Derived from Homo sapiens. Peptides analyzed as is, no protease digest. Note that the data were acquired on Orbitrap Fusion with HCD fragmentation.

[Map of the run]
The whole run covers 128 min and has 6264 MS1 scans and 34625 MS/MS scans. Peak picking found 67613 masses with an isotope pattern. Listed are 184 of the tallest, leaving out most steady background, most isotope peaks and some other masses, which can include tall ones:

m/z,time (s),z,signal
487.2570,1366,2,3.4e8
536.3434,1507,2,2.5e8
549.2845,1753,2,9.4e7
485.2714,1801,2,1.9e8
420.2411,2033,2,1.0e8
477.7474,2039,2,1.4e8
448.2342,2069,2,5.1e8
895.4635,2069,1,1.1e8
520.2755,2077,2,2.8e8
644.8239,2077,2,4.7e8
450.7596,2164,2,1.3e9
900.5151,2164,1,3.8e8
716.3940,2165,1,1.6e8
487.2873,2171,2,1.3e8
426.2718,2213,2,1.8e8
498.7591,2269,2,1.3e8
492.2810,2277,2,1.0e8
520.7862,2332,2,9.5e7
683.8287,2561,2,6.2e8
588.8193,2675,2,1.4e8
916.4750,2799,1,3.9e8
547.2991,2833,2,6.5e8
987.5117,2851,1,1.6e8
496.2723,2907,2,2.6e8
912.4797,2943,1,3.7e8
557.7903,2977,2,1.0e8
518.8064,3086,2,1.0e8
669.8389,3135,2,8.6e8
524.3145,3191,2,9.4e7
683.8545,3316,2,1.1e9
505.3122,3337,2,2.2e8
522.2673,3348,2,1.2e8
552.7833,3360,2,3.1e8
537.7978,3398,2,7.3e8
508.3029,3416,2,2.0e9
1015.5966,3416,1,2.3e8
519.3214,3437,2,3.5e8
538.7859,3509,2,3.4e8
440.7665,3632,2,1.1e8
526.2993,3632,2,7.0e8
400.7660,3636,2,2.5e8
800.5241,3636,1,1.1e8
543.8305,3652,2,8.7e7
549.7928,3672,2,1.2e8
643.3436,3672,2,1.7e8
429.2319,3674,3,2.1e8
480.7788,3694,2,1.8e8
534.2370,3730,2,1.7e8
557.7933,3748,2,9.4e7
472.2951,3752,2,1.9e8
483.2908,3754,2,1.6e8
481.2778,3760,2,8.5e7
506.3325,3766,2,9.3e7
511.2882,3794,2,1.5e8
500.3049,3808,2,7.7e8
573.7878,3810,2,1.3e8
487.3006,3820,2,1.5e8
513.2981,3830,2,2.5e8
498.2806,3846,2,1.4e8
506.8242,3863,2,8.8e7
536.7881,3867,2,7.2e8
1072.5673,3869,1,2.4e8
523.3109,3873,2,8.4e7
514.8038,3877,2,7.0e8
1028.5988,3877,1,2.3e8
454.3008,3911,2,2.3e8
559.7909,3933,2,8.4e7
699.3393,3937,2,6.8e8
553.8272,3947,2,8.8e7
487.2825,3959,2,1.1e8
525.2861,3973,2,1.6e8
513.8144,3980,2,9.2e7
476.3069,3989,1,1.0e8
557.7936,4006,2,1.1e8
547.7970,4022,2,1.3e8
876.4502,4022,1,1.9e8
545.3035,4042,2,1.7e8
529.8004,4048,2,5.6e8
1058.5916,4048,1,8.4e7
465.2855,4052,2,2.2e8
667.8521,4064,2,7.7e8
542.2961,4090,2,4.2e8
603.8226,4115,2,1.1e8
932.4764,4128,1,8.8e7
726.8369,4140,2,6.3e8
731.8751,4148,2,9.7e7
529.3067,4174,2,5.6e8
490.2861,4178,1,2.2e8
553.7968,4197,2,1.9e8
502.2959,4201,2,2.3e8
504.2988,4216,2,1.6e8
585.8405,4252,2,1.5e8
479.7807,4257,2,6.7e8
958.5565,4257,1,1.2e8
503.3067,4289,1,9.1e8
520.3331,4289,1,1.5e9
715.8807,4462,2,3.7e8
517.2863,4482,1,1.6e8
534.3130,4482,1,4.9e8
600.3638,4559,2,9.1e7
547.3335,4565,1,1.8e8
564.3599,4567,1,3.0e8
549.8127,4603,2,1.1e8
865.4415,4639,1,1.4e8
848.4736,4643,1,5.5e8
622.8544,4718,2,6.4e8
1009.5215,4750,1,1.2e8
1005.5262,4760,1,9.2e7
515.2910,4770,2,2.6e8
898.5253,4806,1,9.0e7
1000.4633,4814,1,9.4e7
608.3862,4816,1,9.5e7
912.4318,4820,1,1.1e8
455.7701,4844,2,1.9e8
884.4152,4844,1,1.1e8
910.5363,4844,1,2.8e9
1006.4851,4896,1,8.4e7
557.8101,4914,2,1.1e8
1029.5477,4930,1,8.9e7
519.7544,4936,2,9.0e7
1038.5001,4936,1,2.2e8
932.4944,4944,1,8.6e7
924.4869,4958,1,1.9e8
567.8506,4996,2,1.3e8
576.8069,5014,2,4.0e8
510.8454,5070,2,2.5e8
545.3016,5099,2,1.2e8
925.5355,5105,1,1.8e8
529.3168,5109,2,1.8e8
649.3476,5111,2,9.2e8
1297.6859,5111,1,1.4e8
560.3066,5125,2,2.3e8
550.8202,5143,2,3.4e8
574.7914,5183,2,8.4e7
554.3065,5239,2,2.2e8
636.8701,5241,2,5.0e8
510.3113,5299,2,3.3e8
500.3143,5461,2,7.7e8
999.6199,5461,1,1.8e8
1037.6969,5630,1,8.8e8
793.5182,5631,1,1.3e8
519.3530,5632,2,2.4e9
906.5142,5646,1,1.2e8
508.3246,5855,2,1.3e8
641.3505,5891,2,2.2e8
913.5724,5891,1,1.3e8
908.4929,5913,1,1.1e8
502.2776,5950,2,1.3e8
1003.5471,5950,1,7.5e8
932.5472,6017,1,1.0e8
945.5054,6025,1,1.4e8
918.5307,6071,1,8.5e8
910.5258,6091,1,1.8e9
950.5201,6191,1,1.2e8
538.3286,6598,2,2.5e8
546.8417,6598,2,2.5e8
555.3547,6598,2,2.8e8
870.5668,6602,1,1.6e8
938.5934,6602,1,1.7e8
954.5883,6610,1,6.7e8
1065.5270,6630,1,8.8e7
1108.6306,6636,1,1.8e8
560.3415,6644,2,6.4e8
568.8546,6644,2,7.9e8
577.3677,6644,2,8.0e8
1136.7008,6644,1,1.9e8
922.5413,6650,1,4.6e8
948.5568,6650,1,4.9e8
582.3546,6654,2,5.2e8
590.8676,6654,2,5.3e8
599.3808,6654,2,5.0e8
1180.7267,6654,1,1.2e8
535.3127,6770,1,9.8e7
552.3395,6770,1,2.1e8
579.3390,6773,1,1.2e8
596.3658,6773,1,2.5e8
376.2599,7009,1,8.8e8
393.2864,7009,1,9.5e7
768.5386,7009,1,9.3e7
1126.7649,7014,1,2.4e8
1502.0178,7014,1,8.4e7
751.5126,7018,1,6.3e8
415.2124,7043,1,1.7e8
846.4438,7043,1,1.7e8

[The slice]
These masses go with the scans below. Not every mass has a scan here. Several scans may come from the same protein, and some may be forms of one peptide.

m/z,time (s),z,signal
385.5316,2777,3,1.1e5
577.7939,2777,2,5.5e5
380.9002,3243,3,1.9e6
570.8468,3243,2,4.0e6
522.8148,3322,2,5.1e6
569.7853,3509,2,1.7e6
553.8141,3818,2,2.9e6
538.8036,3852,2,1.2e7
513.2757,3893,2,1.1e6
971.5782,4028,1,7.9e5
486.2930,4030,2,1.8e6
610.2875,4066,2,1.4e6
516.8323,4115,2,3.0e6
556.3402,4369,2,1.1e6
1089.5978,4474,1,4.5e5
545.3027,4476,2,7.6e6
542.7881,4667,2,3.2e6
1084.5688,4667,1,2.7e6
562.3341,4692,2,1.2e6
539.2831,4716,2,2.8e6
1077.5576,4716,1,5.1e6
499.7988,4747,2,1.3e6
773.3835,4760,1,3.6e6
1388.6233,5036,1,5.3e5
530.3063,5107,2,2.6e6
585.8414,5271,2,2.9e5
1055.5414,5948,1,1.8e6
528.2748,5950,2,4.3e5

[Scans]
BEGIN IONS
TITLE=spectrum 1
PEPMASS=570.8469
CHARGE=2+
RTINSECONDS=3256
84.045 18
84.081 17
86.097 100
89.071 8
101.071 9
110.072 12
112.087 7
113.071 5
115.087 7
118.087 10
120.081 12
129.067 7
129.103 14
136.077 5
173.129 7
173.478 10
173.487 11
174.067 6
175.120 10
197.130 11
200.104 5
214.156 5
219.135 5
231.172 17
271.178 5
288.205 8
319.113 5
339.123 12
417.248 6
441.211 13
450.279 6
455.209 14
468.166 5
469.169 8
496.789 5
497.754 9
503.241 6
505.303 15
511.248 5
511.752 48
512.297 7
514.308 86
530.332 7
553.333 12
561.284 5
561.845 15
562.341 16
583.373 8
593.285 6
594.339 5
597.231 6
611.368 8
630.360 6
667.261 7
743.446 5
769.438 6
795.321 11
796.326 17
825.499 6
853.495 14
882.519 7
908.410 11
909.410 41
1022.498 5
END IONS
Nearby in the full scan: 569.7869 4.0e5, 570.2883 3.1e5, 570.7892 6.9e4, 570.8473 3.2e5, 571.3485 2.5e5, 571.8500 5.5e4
Top candidate: QLRNVIERL
How sure: 0.99
Fragment matches:
288.21  y2+
417.25  y3+
530.33  y4+
743.45  y6+
450.28  y7++
512.30  b4+
611.37  b5+
853.50  b7+
505.30  b8++
271.18  y2-NH3+
882.52  y7-NH3+
594.34  b5-NH3+
496.79  b8-NH3++
101.07  a1+
214.16  a2+
583.37  a5+
825.50  a7+
561.85  parent-H2O++
562.34  parent-NH3++
84.05  imm. E-H2O
86.10  imm. L/I
112.09  imm. R-NH3

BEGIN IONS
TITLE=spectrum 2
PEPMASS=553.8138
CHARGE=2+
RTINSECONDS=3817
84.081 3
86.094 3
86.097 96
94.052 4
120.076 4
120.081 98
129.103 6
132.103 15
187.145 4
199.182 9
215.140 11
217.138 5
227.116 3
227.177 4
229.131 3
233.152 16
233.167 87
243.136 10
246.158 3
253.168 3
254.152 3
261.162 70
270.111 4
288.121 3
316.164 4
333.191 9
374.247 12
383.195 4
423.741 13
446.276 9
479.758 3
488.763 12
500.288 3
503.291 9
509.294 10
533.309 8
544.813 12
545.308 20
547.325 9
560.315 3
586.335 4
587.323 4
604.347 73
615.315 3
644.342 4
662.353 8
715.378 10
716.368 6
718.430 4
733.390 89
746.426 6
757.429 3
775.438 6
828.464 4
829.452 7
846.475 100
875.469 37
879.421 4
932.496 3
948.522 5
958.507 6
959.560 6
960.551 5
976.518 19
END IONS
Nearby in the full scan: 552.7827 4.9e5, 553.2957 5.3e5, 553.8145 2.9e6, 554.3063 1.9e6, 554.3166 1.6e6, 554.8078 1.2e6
Top candidate: FLIEGTISRA
How sure: 0.99
Fragment matches:
246.16  y2+
333.19  y3+
446.28  y4+
547.33  y5+
604.35  y6+
733.39  y7+
846.48  y8+
423.74  y8++
959.56  y9+
261.16  b2+
374.25  b3+
503.29  b4+
560.32  b5+
509.29  b9++
229.13  y2-NH3+
316.16  y3-NH3+
586.34  y6-H2O+
587.32  y6-NH3+
715.38  y7-H2O+
716.37  y7-NH3+
828.46  y8-H2O+
829.45  y8-NH3+
500.29  b9-H2O++
233.17  a2+
544.81  parent-H2O++
545.31  parent-NH3++
187.15  internal TI-CO
199.18  internal LI-CO
215.14  internal TI
227.18  internal LI
243.14  internal IE
270.11  internal EGT-H2O
288.12  internal EGT
86.10  imm. L/I
120.08  imm. F

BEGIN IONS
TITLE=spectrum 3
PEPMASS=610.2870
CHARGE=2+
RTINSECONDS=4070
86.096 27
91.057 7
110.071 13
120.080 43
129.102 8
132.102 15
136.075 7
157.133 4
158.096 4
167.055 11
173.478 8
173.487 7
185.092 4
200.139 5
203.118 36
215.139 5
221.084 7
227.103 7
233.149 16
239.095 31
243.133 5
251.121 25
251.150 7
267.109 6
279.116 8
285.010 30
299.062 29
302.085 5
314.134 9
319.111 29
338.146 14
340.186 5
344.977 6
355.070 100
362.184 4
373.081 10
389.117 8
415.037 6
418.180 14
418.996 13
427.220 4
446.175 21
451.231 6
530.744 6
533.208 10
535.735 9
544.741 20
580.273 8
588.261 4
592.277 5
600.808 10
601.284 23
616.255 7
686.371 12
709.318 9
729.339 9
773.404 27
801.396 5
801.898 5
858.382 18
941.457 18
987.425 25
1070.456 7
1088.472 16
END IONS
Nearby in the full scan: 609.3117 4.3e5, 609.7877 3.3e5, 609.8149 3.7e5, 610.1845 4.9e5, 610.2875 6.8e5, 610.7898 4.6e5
Top candidate: FMAEHLEETL
How sure: 0.99
Fragment matches:
132.10  y1+
233.15  y2+
941.46  y8+
279.12  b2+
616.26  b5+
729.34  b6+
858.38  b7+
987.43  b8+
1088.47  b9+
544.74  b9++
215.14  y2-H2O+
362.18  y6-H2O++
1070.46  b9-H2O+
535.74  b9-H2O++
251.12  a2+
588.26  a5+
601.28  parent-H2O++
338.15  internal AEH
451.23  internal AEHL
86.10  imm. L/I
110.07  imm. H
120.08  imm. F

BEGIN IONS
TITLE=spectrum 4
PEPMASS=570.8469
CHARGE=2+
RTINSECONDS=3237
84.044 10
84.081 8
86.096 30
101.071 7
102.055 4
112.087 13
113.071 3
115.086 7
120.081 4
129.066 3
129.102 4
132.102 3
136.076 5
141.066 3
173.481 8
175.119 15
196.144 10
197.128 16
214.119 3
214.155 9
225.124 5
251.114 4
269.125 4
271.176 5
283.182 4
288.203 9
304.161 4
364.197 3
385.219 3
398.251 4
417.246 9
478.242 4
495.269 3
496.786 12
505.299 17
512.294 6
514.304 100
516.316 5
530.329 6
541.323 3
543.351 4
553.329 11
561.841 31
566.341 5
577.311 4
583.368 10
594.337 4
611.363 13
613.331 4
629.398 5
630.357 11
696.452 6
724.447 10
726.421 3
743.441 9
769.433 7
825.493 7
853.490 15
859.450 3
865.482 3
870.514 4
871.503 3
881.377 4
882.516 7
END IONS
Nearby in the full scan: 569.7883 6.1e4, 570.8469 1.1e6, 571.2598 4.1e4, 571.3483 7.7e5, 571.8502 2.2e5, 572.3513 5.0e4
Same precursor as scan 1 and at about the same time. Shared peaks include scan 1's b4+, b5+, b7+, b8++, y2+, y3+, y4+ and y6+.
Top candidate: QLRNVIERL
How sure: 0.98
Fragment matches:
132.10  y1+
288.20  y2+
417.25  y3+
530.33  y4+
629.40  y5+
743.44  y6+
398.25  b3+
512.29  b4+
611.36  b5+
724.45  b6+
853.49  b7+
505.30  b8++
271.18  y2-NH3+
726.42  y6-NH3+
882.52  y7-NH3+
225.12  b2-NH3+
495.27  b4-NH3+
594.34  b5-NH3+
496.79  b8-NH3++
101.07  a1+
214.16  a2+
583.37  a5+
696.45  a6+
825.49  a7+
561.84  parent-H2O++
84.04  imm. E-H2O
86.10  imm. L/I
102.06  imm. E
112.09  imm. R-NH3

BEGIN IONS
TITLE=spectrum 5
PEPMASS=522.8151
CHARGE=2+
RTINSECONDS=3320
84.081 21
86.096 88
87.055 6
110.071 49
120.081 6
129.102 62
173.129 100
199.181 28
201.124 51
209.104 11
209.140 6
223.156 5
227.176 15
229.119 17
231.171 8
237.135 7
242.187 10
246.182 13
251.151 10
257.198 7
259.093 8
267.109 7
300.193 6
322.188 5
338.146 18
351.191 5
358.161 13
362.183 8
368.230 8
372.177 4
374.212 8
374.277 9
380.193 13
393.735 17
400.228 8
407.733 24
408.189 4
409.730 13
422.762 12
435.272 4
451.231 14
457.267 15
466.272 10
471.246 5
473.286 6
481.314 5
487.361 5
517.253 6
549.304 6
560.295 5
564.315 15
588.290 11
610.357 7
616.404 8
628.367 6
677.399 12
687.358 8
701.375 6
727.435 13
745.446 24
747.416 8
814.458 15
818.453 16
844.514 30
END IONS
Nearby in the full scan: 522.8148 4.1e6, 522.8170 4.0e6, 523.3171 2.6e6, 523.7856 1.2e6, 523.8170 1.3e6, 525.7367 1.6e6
Top candidate: ILAHEIHVL
How sure: 0.99
Fragment matches:
231.17  y2+
368.23  y3+
481.31  y4+
610.36  y5+
747.42  y6+
374.21  y6++
818.45  y7+
409.73  y7++
466.27  y8++
227.18  b2+
435.27  b4+
564.32  b5+
677.40  b6+
814.46  b7+
407.73  b7++
457.27  b8++
199.18  a2+
322.19  internal LAH
338.15  internal AHE
362.18  internal HEI-H2O
380.19  internal HEI
451.23  internal LAHE
517.25  internal HEIH
86.10  imm. L/I
110.07  imm. H

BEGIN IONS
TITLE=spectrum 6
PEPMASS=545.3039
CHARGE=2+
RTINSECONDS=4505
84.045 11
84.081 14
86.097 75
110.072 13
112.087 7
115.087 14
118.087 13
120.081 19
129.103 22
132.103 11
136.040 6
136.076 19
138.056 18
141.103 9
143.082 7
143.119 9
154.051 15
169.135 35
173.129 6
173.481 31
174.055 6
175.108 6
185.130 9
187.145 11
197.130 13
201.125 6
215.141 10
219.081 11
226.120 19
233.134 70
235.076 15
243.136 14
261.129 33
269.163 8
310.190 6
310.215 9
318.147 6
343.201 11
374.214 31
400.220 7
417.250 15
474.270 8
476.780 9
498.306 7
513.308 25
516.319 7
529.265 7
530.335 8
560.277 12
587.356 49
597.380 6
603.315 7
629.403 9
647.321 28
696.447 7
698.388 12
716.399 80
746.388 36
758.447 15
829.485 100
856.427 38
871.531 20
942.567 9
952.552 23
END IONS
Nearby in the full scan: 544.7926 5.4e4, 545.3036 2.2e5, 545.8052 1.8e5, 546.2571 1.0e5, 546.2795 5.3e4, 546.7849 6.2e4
Top candidate: M[+15.9949]LLEGLREL
How sure: 0.99
Fragment matches:
132.10  y1+
417.25  y3+
530.34  y4+
587.36  y5+
716.40  y6+
829.49  y7+
942.57  y8+
261.13  b2+
374.21  b3+
560.28  b5+
243.14  y2-H2O+
400.22  y3-NH3+
513.31  y4-NH3+
698.39  y6-H2O+
197.13  b2-CH4SO+
310.22  b3-CH4SO+
233.13  a2+
84.05  imm. E-H2O
86.10  imm. L/I
112.09  imm. R-NH3

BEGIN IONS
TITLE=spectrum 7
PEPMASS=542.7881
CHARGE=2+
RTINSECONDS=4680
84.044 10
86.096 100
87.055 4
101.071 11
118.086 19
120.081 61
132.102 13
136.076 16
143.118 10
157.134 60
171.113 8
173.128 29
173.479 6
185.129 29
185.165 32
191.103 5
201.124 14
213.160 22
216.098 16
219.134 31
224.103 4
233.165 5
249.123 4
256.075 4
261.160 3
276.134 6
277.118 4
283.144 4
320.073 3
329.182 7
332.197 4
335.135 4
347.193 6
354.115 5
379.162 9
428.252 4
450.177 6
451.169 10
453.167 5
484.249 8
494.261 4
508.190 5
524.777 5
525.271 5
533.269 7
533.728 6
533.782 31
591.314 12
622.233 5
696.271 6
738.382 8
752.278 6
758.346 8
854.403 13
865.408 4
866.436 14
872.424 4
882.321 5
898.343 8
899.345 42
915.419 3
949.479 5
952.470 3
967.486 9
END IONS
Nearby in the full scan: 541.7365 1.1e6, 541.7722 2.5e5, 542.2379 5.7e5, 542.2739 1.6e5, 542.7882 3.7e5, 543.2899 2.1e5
Top candidate: LVSQYFQTV
How sure: 0.99
Fragment matches:
118.09  y1+
219.13  y2+
347.19  y3+
494.26  y4+
213.16  b2+
428.25  b4+
591.31  b5+
738.38  b6+
866.44  b7+
967.49  b8+
201.12  y2-H2O+
329.18  y3-H2O+
854.40  y7-H2O+
949.48  b8-H2O+
185.17  a2+
533.78  parent-H2O++
216.10  internal SQ
276.13  internal FQ
379.16  internal SQY
84.04  imm. Q-NH3
86.10  imm. L/I
101.07  imm. Q
120.08  imm. F
136.08  imm. Y

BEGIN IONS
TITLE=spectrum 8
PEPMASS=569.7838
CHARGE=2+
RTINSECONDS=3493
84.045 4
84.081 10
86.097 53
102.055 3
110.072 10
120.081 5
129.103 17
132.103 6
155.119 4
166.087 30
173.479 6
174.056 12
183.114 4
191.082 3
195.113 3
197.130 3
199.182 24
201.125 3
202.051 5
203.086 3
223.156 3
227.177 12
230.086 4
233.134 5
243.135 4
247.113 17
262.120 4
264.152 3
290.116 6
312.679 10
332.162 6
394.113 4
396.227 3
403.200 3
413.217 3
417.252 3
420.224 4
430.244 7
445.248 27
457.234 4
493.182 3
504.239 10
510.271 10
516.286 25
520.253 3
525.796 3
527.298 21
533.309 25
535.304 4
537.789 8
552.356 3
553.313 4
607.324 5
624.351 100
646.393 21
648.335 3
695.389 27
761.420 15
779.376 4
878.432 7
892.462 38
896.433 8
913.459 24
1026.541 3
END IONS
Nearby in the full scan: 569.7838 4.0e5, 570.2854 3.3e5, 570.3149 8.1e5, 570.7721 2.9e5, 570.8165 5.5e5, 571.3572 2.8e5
Top candidate: VM[+15.9949]MDIGSTRL
How sure: 0.99
Fragment matches:
132.10  y1+
533.31  y5+
646.39  y6+
761.42  y7+
892.46  y8+
520.25  y9++
247.11  b2+
493.18  b4+
504.24  b9++
516.29  y5-NH3+
183.11  b2-CH4SO+
537.79  parent-CH4SO++
394.11  internal M[+15.9949]MD
86.10  imm. L/I

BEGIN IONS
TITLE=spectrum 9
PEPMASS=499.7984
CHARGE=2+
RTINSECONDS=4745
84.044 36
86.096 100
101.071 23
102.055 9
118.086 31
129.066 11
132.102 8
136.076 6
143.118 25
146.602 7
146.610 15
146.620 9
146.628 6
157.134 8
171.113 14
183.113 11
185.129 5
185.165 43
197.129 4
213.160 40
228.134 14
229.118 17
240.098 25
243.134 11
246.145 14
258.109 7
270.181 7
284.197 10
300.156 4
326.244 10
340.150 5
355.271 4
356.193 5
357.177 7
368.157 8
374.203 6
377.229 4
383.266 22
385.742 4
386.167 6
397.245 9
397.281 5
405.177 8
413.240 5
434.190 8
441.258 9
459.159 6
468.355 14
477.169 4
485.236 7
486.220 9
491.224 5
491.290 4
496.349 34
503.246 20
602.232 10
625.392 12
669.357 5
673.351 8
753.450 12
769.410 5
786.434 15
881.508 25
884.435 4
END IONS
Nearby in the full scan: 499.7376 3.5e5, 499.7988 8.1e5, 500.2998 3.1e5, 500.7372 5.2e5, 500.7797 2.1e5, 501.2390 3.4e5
Top candidate: VLLGIEQQV
How sure: 0.99
Fragment matches:
118.09  y1+
246.15  y2+
374.20  y3+
503.25  y4+
673.35  y6+
786.43  y7+
213.16  b2+
326.24  b3+
383.27  b4+
496.35  b5+
625.39  b6+
753.45  b7+
881.51  b8+
228.13  y2-H2O+
229.12  y2-NH3+
356.19  y3-H2O+
357.18  y3-NH3+
485.24  y4-H2O+
486.22  y4-NH3+
769.41  y7-NH3+
185.17  a2+
355.27  a4+
468.36  a5+
491.29  parent-NH3++
143.12  internal LG-CO
171.11  internal LG
240.10  internal EQ-H2O
243.13  internal IE
258.11  internal EQ
284.20  internal LLG
300.16  internal GIE
368.16  internal EQQ-H2O
386.17  internal EQQ
397.28  internal LLGI
413.24  internal LGIE
84.04  imm. E-H2O
86.10  imm. L/I
101.07  imm. Q
102.06  imm. E

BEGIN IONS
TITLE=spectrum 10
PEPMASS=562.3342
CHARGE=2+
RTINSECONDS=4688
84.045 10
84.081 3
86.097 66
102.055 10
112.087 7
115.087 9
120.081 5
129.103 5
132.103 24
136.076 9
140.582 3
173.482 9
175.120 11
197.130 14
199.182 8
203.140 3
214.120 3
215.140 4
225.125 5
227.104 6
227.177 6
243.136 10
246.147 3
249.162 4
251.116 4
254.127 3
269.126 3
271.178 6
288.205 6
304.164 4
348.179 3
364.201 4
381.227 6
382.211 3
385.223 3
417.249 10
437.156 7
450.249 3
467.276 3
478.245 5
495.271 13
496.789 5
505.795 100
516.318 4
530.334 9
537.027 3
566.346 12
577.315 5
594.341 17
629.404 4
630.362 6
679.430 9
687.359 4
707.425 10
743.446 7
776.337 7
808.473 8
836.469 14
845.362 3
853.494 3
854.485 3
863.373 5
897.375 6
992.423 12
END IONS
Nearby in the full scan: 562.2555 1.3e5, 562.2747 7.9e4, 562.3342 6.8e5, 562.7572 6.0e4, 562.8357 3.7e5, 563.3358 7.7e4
Relative to scan 1, this peptide measures about 17.03 Da lighter. The peaks in common include scan 1's y2+, y3+, y4+ and y6+. Moved by the same mass, divided by the ion's charge: scan 1's b4+ to 495.27, b5+ to 594.34, b7+ to 836.47, b8++ to 496.79.
Top candidate: [-17.0265]-QLRNVIERL
How sure: 0.99
Fragment matches:
132.10  y1+
288.21  y2+
417.25  y3+
530.33  y4+
629.40  y5+
743.45  y6+
225.13  b2+
381.23  b3+
495.27  b4+
594.34  b5+
707.43  b6+
836.47  b7+
496.79  b8++
271.18  y2-NH3+
364.20  b3-NH3+
478.25  b4-NH3+
577.32  b5-NH3+
84.05  a1+
197.13  a2+
467.28  a4+
566.35  a5+
679.43  a6+
808.47  a7+
214.12  internal NV
215.14  internal IE-CO
243.14  internal IE
86.10  imm. L/I
102.06  imm. E
112.09  imm. R-NH3

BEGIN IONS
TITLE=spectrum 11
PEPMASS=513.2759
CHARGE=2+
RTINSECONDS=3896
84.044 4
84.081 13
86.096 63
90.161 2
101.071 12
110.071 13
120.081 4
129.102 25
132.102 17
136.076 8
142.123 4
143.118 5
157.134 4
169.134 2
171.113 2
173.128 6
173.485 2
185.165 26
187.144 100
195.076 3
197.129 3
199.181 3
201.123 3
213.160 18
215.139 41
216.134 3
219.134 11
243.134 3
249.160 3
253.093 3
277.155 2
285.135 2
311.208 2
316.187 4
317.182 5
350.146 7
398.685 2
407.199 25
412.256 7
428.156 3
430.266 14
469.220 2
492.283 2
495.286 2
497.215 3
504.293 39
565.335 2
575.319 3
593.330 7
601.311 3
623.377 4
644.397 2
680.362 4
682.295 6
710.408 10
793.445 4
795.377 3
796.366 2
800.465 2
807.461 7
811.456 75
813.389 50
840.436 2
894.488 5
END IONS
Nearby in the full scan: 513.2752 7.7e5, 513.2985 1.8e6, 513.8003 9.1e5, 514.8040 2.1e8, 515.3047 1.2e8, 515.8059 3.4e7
Top candidate: VLPDHFGQL
How sure: 0.98
Fragment matches:
132.10  y1+
317.18  y3+
601.31  y5+
813.39  y7+
407.20  y7++
213.16  b2+
243.13  y2-NH3+
795.38  y7-H2O+
796.37  y7-NH3+
398.69  y7-NH3++
185.17  a2+
350.15  internal PDH
497.22  internal PDHF
682.30  internal PDHFGQ
84.04  imm. Q-NH3
86.10  imm. L/I
101.07  imm. Q
110.07  imm. H
120.08  imm. F
Apparently also in the isolation window: TLTSKLYSL [z=2] - b2+ 215.14, y2+ 219.13, b3+ 316.19, y4+ 495.29, y5+ 623.38, b6+ 644.40, y6+ 710.41, b7+ 807.46, y7+ 811.46, b8+ 894.49

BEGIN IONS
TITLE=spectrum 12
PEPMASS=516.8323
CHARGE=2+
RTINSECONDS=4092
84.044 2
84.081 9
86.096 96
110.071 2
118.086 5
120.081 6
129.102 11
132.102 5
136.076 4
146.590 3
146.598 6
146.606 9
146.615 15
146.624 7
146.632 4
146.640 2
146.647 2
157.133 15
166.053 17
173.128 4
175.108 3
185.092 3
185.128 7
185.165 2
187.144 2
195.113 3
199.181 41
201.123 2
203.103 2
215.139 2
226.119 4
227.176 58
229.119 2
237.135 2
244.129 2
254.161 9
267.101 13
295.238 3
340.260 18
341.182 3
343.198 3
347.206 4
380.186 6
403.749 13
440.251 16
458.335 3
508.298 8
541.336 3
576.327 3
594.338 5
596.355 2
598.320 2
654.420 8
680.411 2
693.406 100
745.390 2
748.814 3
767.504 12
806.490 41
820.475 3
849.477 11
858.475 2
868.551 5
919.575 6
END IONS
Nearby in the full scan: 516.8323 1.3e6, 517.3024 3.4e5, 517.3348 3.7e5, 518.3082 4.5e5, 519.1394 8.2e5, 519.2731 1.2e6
Top candidate: LLLPRPPNL
How sure: 0.40
Competing matches: LLLRPPPNL [0.20]; LIINYKRL [0.10]; LLLVYKQR [0.05]
Fragment matches, taking the likeliest candidate:
132.10  y1+
343.20  y3+
440.25  y4+
596.36  y5+
693.41  y6+
347.21  y6++
806.49  y7+
403.75  y7++
919.58  y8+
227.18  b2+
340.26  b3+
229.12  y2-NH3+
199.18  a2+
195.11  internal PP
254.16  internal PR
86.10  imm. L/I

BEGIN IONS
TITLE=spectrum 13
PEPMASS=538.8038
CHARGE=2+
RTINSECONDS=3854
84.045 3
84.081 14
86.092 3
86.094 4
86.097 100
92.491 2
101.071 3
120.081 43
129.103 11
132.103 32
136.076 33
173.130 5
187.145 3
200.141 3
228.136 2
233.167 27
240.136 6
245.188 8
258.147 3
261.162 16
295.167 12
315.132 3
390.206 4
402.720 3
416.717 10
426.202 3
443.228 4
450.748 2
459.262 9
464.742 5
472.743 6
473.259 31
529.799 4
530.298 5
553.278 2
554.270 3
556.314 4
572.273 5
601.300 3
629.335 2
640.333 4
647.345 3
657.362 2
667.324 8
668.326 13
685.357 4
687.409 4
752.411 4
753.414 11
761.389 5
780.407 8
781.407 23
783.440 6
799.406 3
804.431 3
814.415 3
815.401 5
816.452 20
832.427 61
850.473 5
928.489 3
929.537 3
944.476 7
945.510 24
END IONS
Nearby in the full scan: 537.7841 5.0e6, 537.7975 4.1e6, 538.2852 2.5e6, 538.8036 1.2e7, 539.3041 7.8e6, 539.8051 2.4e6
Top candidate: FLEKENALL
How sure: 0.99
Fragment matches:
132.10  y1+
245.19  y2+
687.41  y6+
816.45  y7+
929.54  y8+
261.16  b2+
390.21  b3+
647.35  b5+
761.39  b6+
832.43  b7+
416.72  b7++
945.51  b8+
473.26  b8++
629.34  b5-H2O+
814.42  b7-H2O+
815.40  b7-NH3+
928.49  b8-NH3+
464.74  b8-NH3++
233.17  a2+
804.43  a7+
529.80  parent-H2O++
530.30  parent-NH3++
240.14  internal EK-H2O
258.15  internal EK
315.13  internal ENA
443.23  internal KENA
84.05  imm. E-H2O
84.08  imm. K-NH3
86.10  imm. L/I
120.08  imm. F

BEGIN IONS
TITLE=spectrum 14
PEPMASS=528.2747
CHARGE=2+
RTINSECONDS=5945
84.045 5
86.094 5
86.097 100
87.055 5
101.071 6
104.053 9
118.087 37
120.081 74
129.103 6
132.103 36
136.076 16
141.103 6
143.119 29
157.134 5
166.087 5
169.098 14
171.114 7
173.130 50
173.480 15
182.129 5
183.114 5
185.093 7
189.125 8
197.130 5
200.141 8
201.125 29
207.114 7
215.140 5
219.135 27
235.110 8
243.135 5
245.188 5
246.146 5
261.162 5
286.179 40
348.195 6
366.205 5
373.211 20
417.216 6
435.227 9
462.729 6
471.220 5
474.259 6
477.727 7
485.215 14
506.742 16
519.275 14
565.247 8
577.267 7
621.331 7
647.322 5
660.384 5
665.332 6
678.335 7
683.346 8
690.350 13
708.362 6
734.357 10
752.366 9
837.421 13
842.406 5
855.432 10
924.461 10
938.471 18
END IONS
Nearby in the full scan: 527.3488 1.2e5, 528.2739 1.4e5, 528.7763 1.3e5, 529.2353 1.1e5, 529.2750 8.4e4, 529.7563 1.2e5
Top candidate: SLFSFTSPAV
How sure: 0.99
Fragment matches:
118.09  y1+
189.13  y2+
286.18  y3+
373.21  y4+
474.26  y5+
621.33  y6+
708.36  y7+
855.43  y8+
201.13  b2+
348.20  b3+
435.23  b4+
683.35  b6+
938.47  b9+
171.11  y2-H2O+
690.35  y7-H2O+
837.42  y8-H2O+
183.11  b2-H2O+
417.22  b4-H2O+
665.33  b6-H2O+
752.37  b7-H2O+
173.13  a2+
519.28  parent-H2O++
141.10  internal PA-CO
169.10  internal PA
185.09  internal SP
207.11  internal FS-CO
235.11  internal FS
261.16  internal LF
86.10  imm. L/I
120.08  imm. F

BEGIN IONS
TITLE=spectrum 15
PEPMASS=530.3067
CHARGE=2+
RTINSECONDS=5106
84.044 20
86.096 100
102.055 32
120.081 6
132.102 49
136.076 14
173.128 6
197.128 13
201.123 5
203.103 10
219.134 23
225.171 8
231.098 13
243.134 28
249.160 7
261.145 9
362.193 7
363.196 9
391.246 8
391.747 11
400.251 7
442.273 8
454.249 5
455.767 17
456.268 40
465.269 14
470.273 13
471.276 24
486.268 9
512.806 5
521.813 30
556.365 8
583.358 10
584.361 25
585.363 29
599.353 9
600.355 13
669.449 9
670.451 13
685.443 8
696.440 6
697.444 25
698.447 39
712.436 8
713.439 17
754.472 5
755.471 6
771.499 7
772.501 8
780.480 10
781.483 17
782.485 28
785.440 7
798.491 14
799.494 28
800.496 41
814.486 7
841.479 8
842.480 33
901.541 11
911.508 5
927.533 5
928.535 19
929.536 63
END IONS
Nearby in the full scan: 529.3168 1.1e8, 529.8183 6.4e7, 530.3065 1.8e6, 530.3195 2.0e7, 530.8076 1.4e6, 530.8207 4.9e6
Top candidate: RLSEILESL
How sure: 0.90
Fragment matches:
132.10  y1+
219.13  y2+
486.27  b4+
599.35  b5+
712.44  b6+
841.48  b7+
201.12  y2-H2O+
84.04  imm. E-H2O
86.10  imm. L/I
102.06  imm. E
Apparently also in the isolation window: RIAELLTEL [z=2] - y2+ 261.15, y3+ 362.19, b4+ 470.27, b5+ 583.36, b6+ 696.44

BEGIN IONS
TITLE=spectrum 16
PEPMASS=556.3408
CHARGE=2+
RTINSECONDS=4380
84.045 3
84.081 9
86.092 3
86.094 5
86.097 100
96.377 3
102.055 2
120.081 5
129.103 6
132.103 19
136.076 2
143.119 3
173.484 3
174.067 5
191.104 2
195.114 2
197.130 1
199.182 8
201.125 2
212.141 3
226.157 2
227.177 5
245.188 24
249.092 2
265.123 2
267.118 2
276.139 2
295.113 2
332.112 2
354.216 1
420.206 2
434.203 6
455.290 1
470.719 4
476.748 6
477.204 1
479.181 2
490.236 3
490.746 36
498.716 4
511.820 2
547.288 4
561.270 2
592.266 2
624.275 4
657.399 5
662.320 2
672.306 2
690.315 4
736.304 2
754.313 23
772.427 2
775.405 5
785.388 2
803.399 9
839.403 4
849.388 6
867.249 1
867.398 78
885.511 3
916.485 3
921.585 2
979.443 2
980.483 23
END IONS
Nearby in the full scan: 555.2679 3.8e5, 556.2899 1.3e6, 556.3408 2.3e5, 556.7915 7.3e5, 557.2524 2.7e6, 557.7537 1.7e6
Top candidate: LLLDPKQLTA
How sure: 0.98
Fragment matches:
191.10  y2+
657.40  y6+
772.43  y7+
885.51  y8+
227.18  b2+
455.29  b4+
921.59  b8+
511.82  b9++
199.18  a2+
354.22  internal PKQ
84.05  imm. Q-NH3
84.08  imm. K-NH3
86.10  imm. L/I

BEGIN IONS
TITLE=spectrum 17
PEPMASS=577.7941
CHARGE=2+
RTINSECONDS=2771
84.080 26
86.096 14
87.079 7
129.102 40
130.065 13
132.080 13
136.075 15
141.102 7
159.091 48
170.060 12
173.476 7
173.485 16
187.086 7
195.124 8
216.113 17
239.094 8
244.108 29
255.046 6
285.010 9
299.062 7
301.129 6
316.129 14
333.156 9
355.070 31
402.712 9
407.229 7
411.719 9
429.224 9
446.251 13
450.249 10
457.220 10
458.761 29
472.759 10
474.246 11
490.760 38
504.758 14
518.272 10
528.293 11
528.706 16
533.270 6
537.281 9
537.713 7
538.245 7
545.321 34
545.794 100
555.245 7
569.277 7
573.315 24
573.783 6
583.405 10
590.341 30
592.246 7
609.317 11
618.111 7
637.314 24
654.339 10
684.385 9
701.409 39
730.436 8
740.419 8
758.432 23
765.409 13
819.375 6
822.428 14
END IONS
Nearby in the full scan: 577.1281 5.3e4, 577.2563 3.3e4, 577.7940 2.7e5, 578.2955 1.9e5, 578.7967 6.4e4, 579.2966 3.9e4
Top candidate: RM[+15.9949]SFVKGWGA
How sure: 0.99
Fragment matches:
333.16  y3+
518.27  y5+
538.25  b4+
637.31  b5+
765.41  b6+
822.43  b7+
411.72  b7++
504.76  b8++
533.27  b9++
474.25  b4-CH4SO+
573.32  b5-CH4SO+
701.41  b6-CH4SO+
758.43  b7-CH4SO+
402.71  b7-H2O++
609.32  a5+
545.79  parent-CH4SO++
569.28  parent-NH3++
84.08  imm. K-NH3
159.09  imm. W

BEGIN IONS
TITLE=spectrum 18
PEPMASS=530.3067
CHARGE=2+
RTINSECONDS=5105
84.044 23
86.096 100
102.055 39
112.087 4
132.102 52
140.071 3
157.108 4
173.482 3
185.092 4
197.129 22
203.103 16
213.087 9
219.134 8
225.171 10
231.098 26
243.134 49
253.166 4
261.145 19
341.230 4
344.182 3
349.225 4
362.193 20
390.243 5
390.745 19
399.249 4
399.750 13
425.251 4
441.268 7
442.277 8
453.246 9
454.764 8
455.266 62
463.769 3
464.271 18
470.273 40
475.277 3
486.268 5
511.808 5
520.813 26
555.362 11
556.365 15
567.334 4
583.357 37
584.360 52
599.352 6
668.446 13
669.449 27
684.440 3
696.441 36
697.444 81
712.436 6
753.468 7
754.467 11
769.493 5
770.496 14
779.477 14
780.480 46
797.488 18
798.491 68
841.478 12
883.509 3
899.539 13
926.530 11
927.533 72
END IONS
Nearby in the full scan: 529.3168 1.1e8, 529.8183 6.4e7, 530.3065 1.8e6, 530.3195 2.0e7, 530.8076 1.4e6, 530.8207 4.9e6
The same precursor as scan 15 and at about the same time. Recurring here: that scan's b4+, b5+, b6+, b7+, y1+ and y2+.
Top candidate: RLSEILESL
How sure: 0.85
Competing matches: RLETVLESI [0.10]
Fragment matches, taking the likeliest candidate:
132.10  y1+
219.13  y2+
486.27  b4+
599.35  b5+
712.44  b6+
841.48  b7+
253.17  b2-NH3+
684.44  a6+
84.04  imm. E-H2O
86.10  imm. L/I
102.06  imm. E
112.09  imm. R-NH3
Apparently also in the isolation window: RIAELLTEL [z=2] - y2+ 261.15, b3+ 341.23, y3+ 362.19, b4+ 470.27, y4+ 475.28, b5+ 583.36, b6+ 696.44, b7+ 797.49, b8+ 926.53

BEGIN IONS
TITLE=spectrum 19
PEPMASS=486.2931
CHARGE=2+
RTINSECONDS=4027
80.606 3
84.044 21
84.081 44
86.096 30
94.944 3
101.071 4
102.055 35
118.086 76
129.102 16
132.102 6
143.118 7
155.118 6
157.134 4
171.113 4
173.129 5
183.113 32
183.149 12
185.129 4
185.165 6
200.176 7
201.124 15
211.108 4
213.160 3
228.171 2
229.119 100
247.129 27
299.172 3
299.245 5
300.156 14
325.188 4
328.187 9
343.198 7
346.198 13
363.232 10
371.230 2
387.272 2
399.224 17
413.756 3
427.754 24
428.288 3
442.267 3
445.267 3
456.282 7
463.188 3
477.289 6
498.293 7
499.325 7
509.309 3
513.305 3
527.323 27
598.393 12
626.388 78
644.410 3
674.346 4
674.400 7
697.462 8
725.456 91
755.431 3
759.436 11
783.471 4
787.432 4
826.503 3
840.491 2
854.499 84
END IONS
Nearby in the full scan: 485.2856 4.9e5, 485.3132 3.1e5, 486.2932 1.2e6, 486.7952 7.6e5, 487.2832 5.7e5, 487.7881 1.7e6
Top candidate: KVDLAVVEV
How sure: 0.99
Fragment matches:
118.09  y1+
247.13  y2+
346.20  y3+
445.27  y4+
228.17  b2+
343.20  b3+
456.28  b4+
527.32  b5+
626.39  b6+
725.46  b7+
363.23  b7++
854.50  b8+
427.75  b8++
229.12  y2-H2O+
328.19  y3-H2O+
498.29  y5-H2O+
325.19  b3-H2O+
509.31  b5-H2O+
200.18  a2+
428.29  a4+
499.33  a5+
598.39  a6+
697.46  a7+
826.50  a8+
477.29  parent-H2O++
143.12  internal AV-CO
157.13  internal LA-CO
171.11  internal AV
185.13  internal LA
300.16  internal DLA
399.22  internal VDLA
84.04  imm. E-H2O
84.08  imm. K-NH3
86.10  imm. L/I
102.06  imm. E

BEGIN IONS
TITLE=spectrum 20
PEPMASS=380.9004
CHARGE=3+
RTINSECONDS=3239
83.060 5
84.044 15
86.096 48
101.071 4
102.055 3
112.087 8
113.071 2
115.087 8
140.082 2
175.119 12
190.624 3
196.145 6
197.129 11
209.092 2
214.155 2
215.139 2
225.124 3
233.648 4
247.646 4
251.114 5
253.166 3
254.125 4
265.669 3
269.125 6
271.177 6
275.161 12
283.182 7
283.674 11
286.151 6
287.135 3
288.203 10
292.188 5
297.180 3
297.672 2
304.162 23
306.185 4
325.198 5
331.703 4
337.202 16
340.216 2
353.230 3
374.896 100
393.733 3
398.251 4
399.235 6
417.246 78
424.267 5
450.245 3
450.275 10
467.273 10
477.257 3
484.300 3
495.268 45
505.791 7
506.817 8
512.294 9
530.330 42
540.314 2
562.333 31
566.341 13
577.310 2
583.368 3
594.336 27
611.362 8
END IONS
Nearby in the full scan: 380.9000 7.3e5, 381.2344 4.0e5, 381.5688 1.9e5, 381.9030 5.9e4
Same neutral mass as scan 1, in a different charge state and at about the same time. The peaks in common include scan 1's b4+, b5+, y2+, y3+, y4+ and y7++.
Top candidate: QLRNVIERL
How sure: 0.99
Fragment matches:
288.20  y2+
417.25  y3+
530.33  y4+
265.67  y4++
450.28  y7++
506.82  y8++
398.25  b3+
512.29  b4+
611.36  b5+
306.19  b5++
271.18  y2-NH3+
399.24  y3-H2O+
225.12  b2-NH3+
190.62  b3-H2O++
495.27  b4-NH3+
247.65  b4-H2O++
594.34  b5-NH3+
297.18  b5-H2O++
297.67  b5-NH3++
101.07  a1+
214.16  a2+
484.30  a4+
583.37  a5+
374.90  parent-H2O+++
286.15  internal ER
84.04  imm. E-H2O
86.10  imm. L/I
102.06  imm. E
112.09  imm. R-NH3

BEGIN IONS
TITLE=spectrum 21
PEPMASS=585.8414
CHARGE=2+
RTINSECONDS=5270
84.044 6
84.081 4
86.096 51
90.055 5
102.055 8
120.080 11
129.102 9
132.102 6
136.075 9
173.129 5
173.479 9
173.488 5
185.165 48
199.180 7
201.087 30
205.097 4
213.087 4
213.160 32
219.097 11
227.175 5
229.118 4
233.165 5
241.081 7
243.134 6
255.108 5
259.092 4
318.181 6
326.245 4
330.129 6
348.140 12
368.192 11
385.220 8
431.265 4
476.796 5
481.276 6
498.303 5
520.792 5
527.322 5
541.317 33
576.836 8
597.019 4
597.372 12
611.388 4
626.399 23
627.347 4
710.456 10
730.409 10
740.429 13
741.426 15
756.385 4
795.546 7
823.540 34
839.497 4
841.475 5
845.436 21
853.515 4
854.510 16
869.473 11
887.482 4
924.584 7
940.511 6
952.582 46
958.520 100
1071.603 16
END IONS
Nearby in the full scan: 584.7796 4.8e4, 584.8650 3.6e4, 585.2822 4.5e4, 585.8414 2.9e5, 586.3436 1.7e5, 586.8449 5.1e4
Top candidate: VLLDRLLEEA
How sure: 0.99
Fragment matches:
90.06  y1+
219.10  y2+
348.14  y3+
730.41  y6+
845.44  y7+
958.52  y8+
1071.60  y9+
213.16  b2+
326.25  b3+
597.37  b5+
710.46  b6+
823.54  b7+
952.58  b8+
476.80  b8++
541.32  b9++
201.09  y2-H2O+
330.13  y3-H2O+
940.51  y8-H2O+
185.17  a2+
795.55  a7+
924.58  a8+
576.84  parent-H2O++
199.18  internal LL-CO
227.18  internal LL
229.12  internal LD
241.08  internal EE-H2O
243.13  internal LE
259.09  internal EE
385.22  internal LDR
498.30  internal LLDR
84.04  imm. E-H2O
86.10  imm. L/I
102.06  imm. E

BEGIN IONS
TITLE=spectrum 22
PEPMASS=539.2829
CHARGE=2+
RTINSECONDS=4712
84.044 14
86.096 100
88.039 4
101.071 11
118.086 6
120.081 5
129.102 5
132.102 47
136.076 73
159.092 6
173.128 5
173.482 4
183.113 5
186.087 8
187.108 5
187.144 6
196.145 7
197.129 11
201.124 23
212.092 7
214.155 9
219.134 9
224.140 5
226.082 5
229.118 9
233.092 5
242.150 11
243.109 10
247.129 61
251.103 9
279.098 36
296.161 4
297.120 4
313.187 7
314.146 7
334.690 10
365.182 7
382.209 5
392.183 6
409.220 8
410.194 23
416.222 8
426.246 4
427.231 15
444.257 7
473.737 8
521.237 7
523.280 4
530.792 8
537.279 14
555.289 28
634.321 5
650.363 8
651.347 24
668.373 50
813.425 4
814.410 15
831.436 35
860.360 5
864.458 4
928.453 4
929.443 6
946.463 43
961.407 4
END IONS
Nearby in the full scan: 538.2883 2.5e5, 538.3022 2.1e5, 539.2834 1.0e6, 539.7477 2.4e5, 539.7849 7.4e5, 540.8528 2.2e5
Top candidate: QLANQIYDL
How sure: 0.99
Fragment matches:
132.10  y1+
247.13  y2+
410.19  y3+
523.28  y4+
242.15  b2+
313.19  b3+
427.23  b4+
555.29  b5+
668.37  b6+
831.44  b7+
946.46  b8+
229.12  y2-H2O+
392.18  y3-H2O+
224.14  b2-H2O+
296.16  b3-NH3+
409.22  b4-H2O+
537.28  b5-H2O+
650.36  b6-H2O+
813.43  b7-H2O+
814.41  b7-NH3+
928.45  b8-H2O+
929.44  b8-NH3+
101.07  a1+
214.16  a2+
186.09  internal AN
243.11  internal NQ
251.10  internal YD-CO
279.10  internal YD
314.15  internal ANQ
84.04  imm. Q-NH3
86.10  imm. L/I
88.04  imm. D
136.08  imm. Y

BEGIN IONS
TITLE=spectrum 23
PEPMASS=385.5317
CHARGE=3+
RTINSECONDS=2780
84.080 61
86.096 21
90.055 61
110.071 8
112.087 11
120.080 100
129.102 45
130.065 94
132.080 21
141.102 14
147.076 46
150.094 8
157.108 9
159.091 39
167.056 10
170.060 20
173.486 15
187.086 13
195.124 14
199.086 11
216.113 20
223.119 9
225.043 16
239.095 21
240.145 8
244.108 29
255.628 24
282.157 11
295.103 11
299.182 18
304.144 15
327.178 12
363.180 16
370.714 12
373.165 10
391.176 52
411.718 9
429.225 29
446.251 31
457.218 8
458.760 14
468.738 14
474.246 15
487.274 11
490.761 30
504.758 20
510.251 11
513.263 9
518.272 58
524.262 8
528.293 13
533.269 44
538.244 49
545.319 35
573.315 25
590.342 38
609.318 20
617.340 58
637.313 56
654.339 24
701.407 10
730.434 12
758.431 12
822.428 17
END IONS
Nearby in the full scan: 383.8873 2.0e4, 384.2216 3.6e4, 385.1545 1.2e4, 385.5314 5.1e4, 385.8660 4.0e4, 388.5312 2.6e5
The same neutral mass as scan 17, in a different charge state and at about the same time. The peaks in common include that scan's b4+, b5+, b7+, b7++, b8++, b9++ and y5+.
Top candidate: RM[+15.9949]SFVKGWGA
How sure: 0.99
Fragment matches:
90.06  y1+
147.08  y2+
518.27  y5+
617.34  y6+
304.14  b2+
391.18  b3+
538.24  b4+
637.31  b5+
822.43  b7+
411.72  b7++
504.76  b8++
533.27  b9++
240.15  b2-CH4SO+
327.18  b3-CH4SO+
373.17  b3-H2O+
187.09  b3-H2O++
474.25  b4-CH4SO+
573.32  b5-CH4SO+
701.41  b6-CH4SO+
758.43  b7-CH4SO+
524.26  b9-H2O++
363.18  a3+
510.25  a4+
609.32  a5+
216.11  internal GW-CO
244.11  internal GW
429.23  internal KGWG
84.08  imm. K-NH3
112.09  imm. R-NH3
120.08  imm. F
159.09  imm. W

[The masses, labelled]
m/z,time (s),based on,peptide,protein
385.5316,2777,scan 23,RM[+15.9949]SFVKGWGA,SMAD1 (or a close relative)
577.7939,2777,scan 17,RM[+15.9949]SFVKGWGA,SMAD1 (or a close relative)
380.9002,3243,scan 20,QLRNVIERL,UXT
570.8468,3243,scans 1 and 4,QLRNVIERL,UXT
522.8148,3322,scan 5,ILAHEIHVL,PON2
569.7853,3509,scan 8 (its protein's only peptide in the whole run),VM[+15.9949]MDIGSTRL,CRTC2 (rests on one peptide)
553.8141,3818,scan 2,FLIEGTISRA,TBCCD1
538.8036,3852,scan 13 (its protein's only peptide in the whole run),FLEKENALL,DBP (rests on one peptide)
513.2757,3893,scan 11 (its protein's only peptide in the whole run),VLPDHFGQL,MFHAS1 (rests on one peptide)
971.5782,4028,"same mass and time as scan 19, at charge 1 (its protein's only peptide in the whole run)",KVDLAVVEV,FPGS (rests on one peptide)
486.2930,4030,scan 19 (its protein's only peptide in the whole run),KVDLAVVEV,FPGS (rests on one peptide)
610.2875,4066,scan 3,FMAEHLEETL,EIF4ENIF1
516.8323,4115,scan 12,LLLPRPPNL (only a guess),-
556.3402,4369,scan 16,LLLDPKQLTA,TBCCD1
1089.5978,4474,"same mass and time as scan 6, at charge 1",M[+15.9949]LLEGLREL,UXT
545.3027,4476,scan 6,M[+15.9949]LLEGLREL,UXT
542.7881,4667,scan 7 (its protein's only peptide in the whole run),LVSQYFQTV,APOA2 (rests on one peptide)
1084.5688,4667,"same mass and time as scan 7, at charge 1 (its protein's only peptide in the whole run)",LVSQYFQTV,APOA2 (rests on one peptide)
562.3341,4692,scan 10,[-17.0265]-QLRNVIERL,UXT
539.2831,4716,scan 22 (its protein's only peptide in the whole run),QLANQIYDL,ING3 (rests on one peptide)
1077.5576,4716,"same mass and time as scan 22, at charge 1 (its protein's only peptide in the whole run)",QLANQIYDL,ING3 (rests on one peptide)
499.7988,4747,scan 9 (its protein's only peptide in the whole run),VLLGIEQQV,COPS7B (rests on one peptide)
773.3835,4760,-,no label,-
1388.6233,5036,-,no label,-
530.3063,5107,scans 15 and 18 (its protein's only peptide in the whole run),RLSEILESL,CFAP54 (rests on one peptide)
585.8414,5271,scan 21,VLLDRLLEEA,SYNE3
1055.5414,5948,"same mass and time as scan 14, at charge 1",SLFSFTSPAV,SMAD1 (or a close relative)
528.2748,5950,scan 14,SLFSFTSPAV,SMAD1 (or a close relative)

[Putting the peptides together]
- Scans 1, 4, 6, 10 and 20: 2 peptides of Protein UXT (UXT, Q9UBK9). These scans cover residues 51-59 and 137-145 of its 157 residues.
- Scans 2 and 16: 2 peptides of TBCC domain-containing protein 1 (TBCCD1, Q9NVR7). These scans cover residues 185-194 and 214-223 of its 557 residues.
- Scans 14, 17 and 23: 2 peptides of Mothers against decapentaplegic homolog 1 (SMAD1, Q15797). These scans cover residues 5-14 and 413-422 of its 465 residues. Each could also come from a close relative.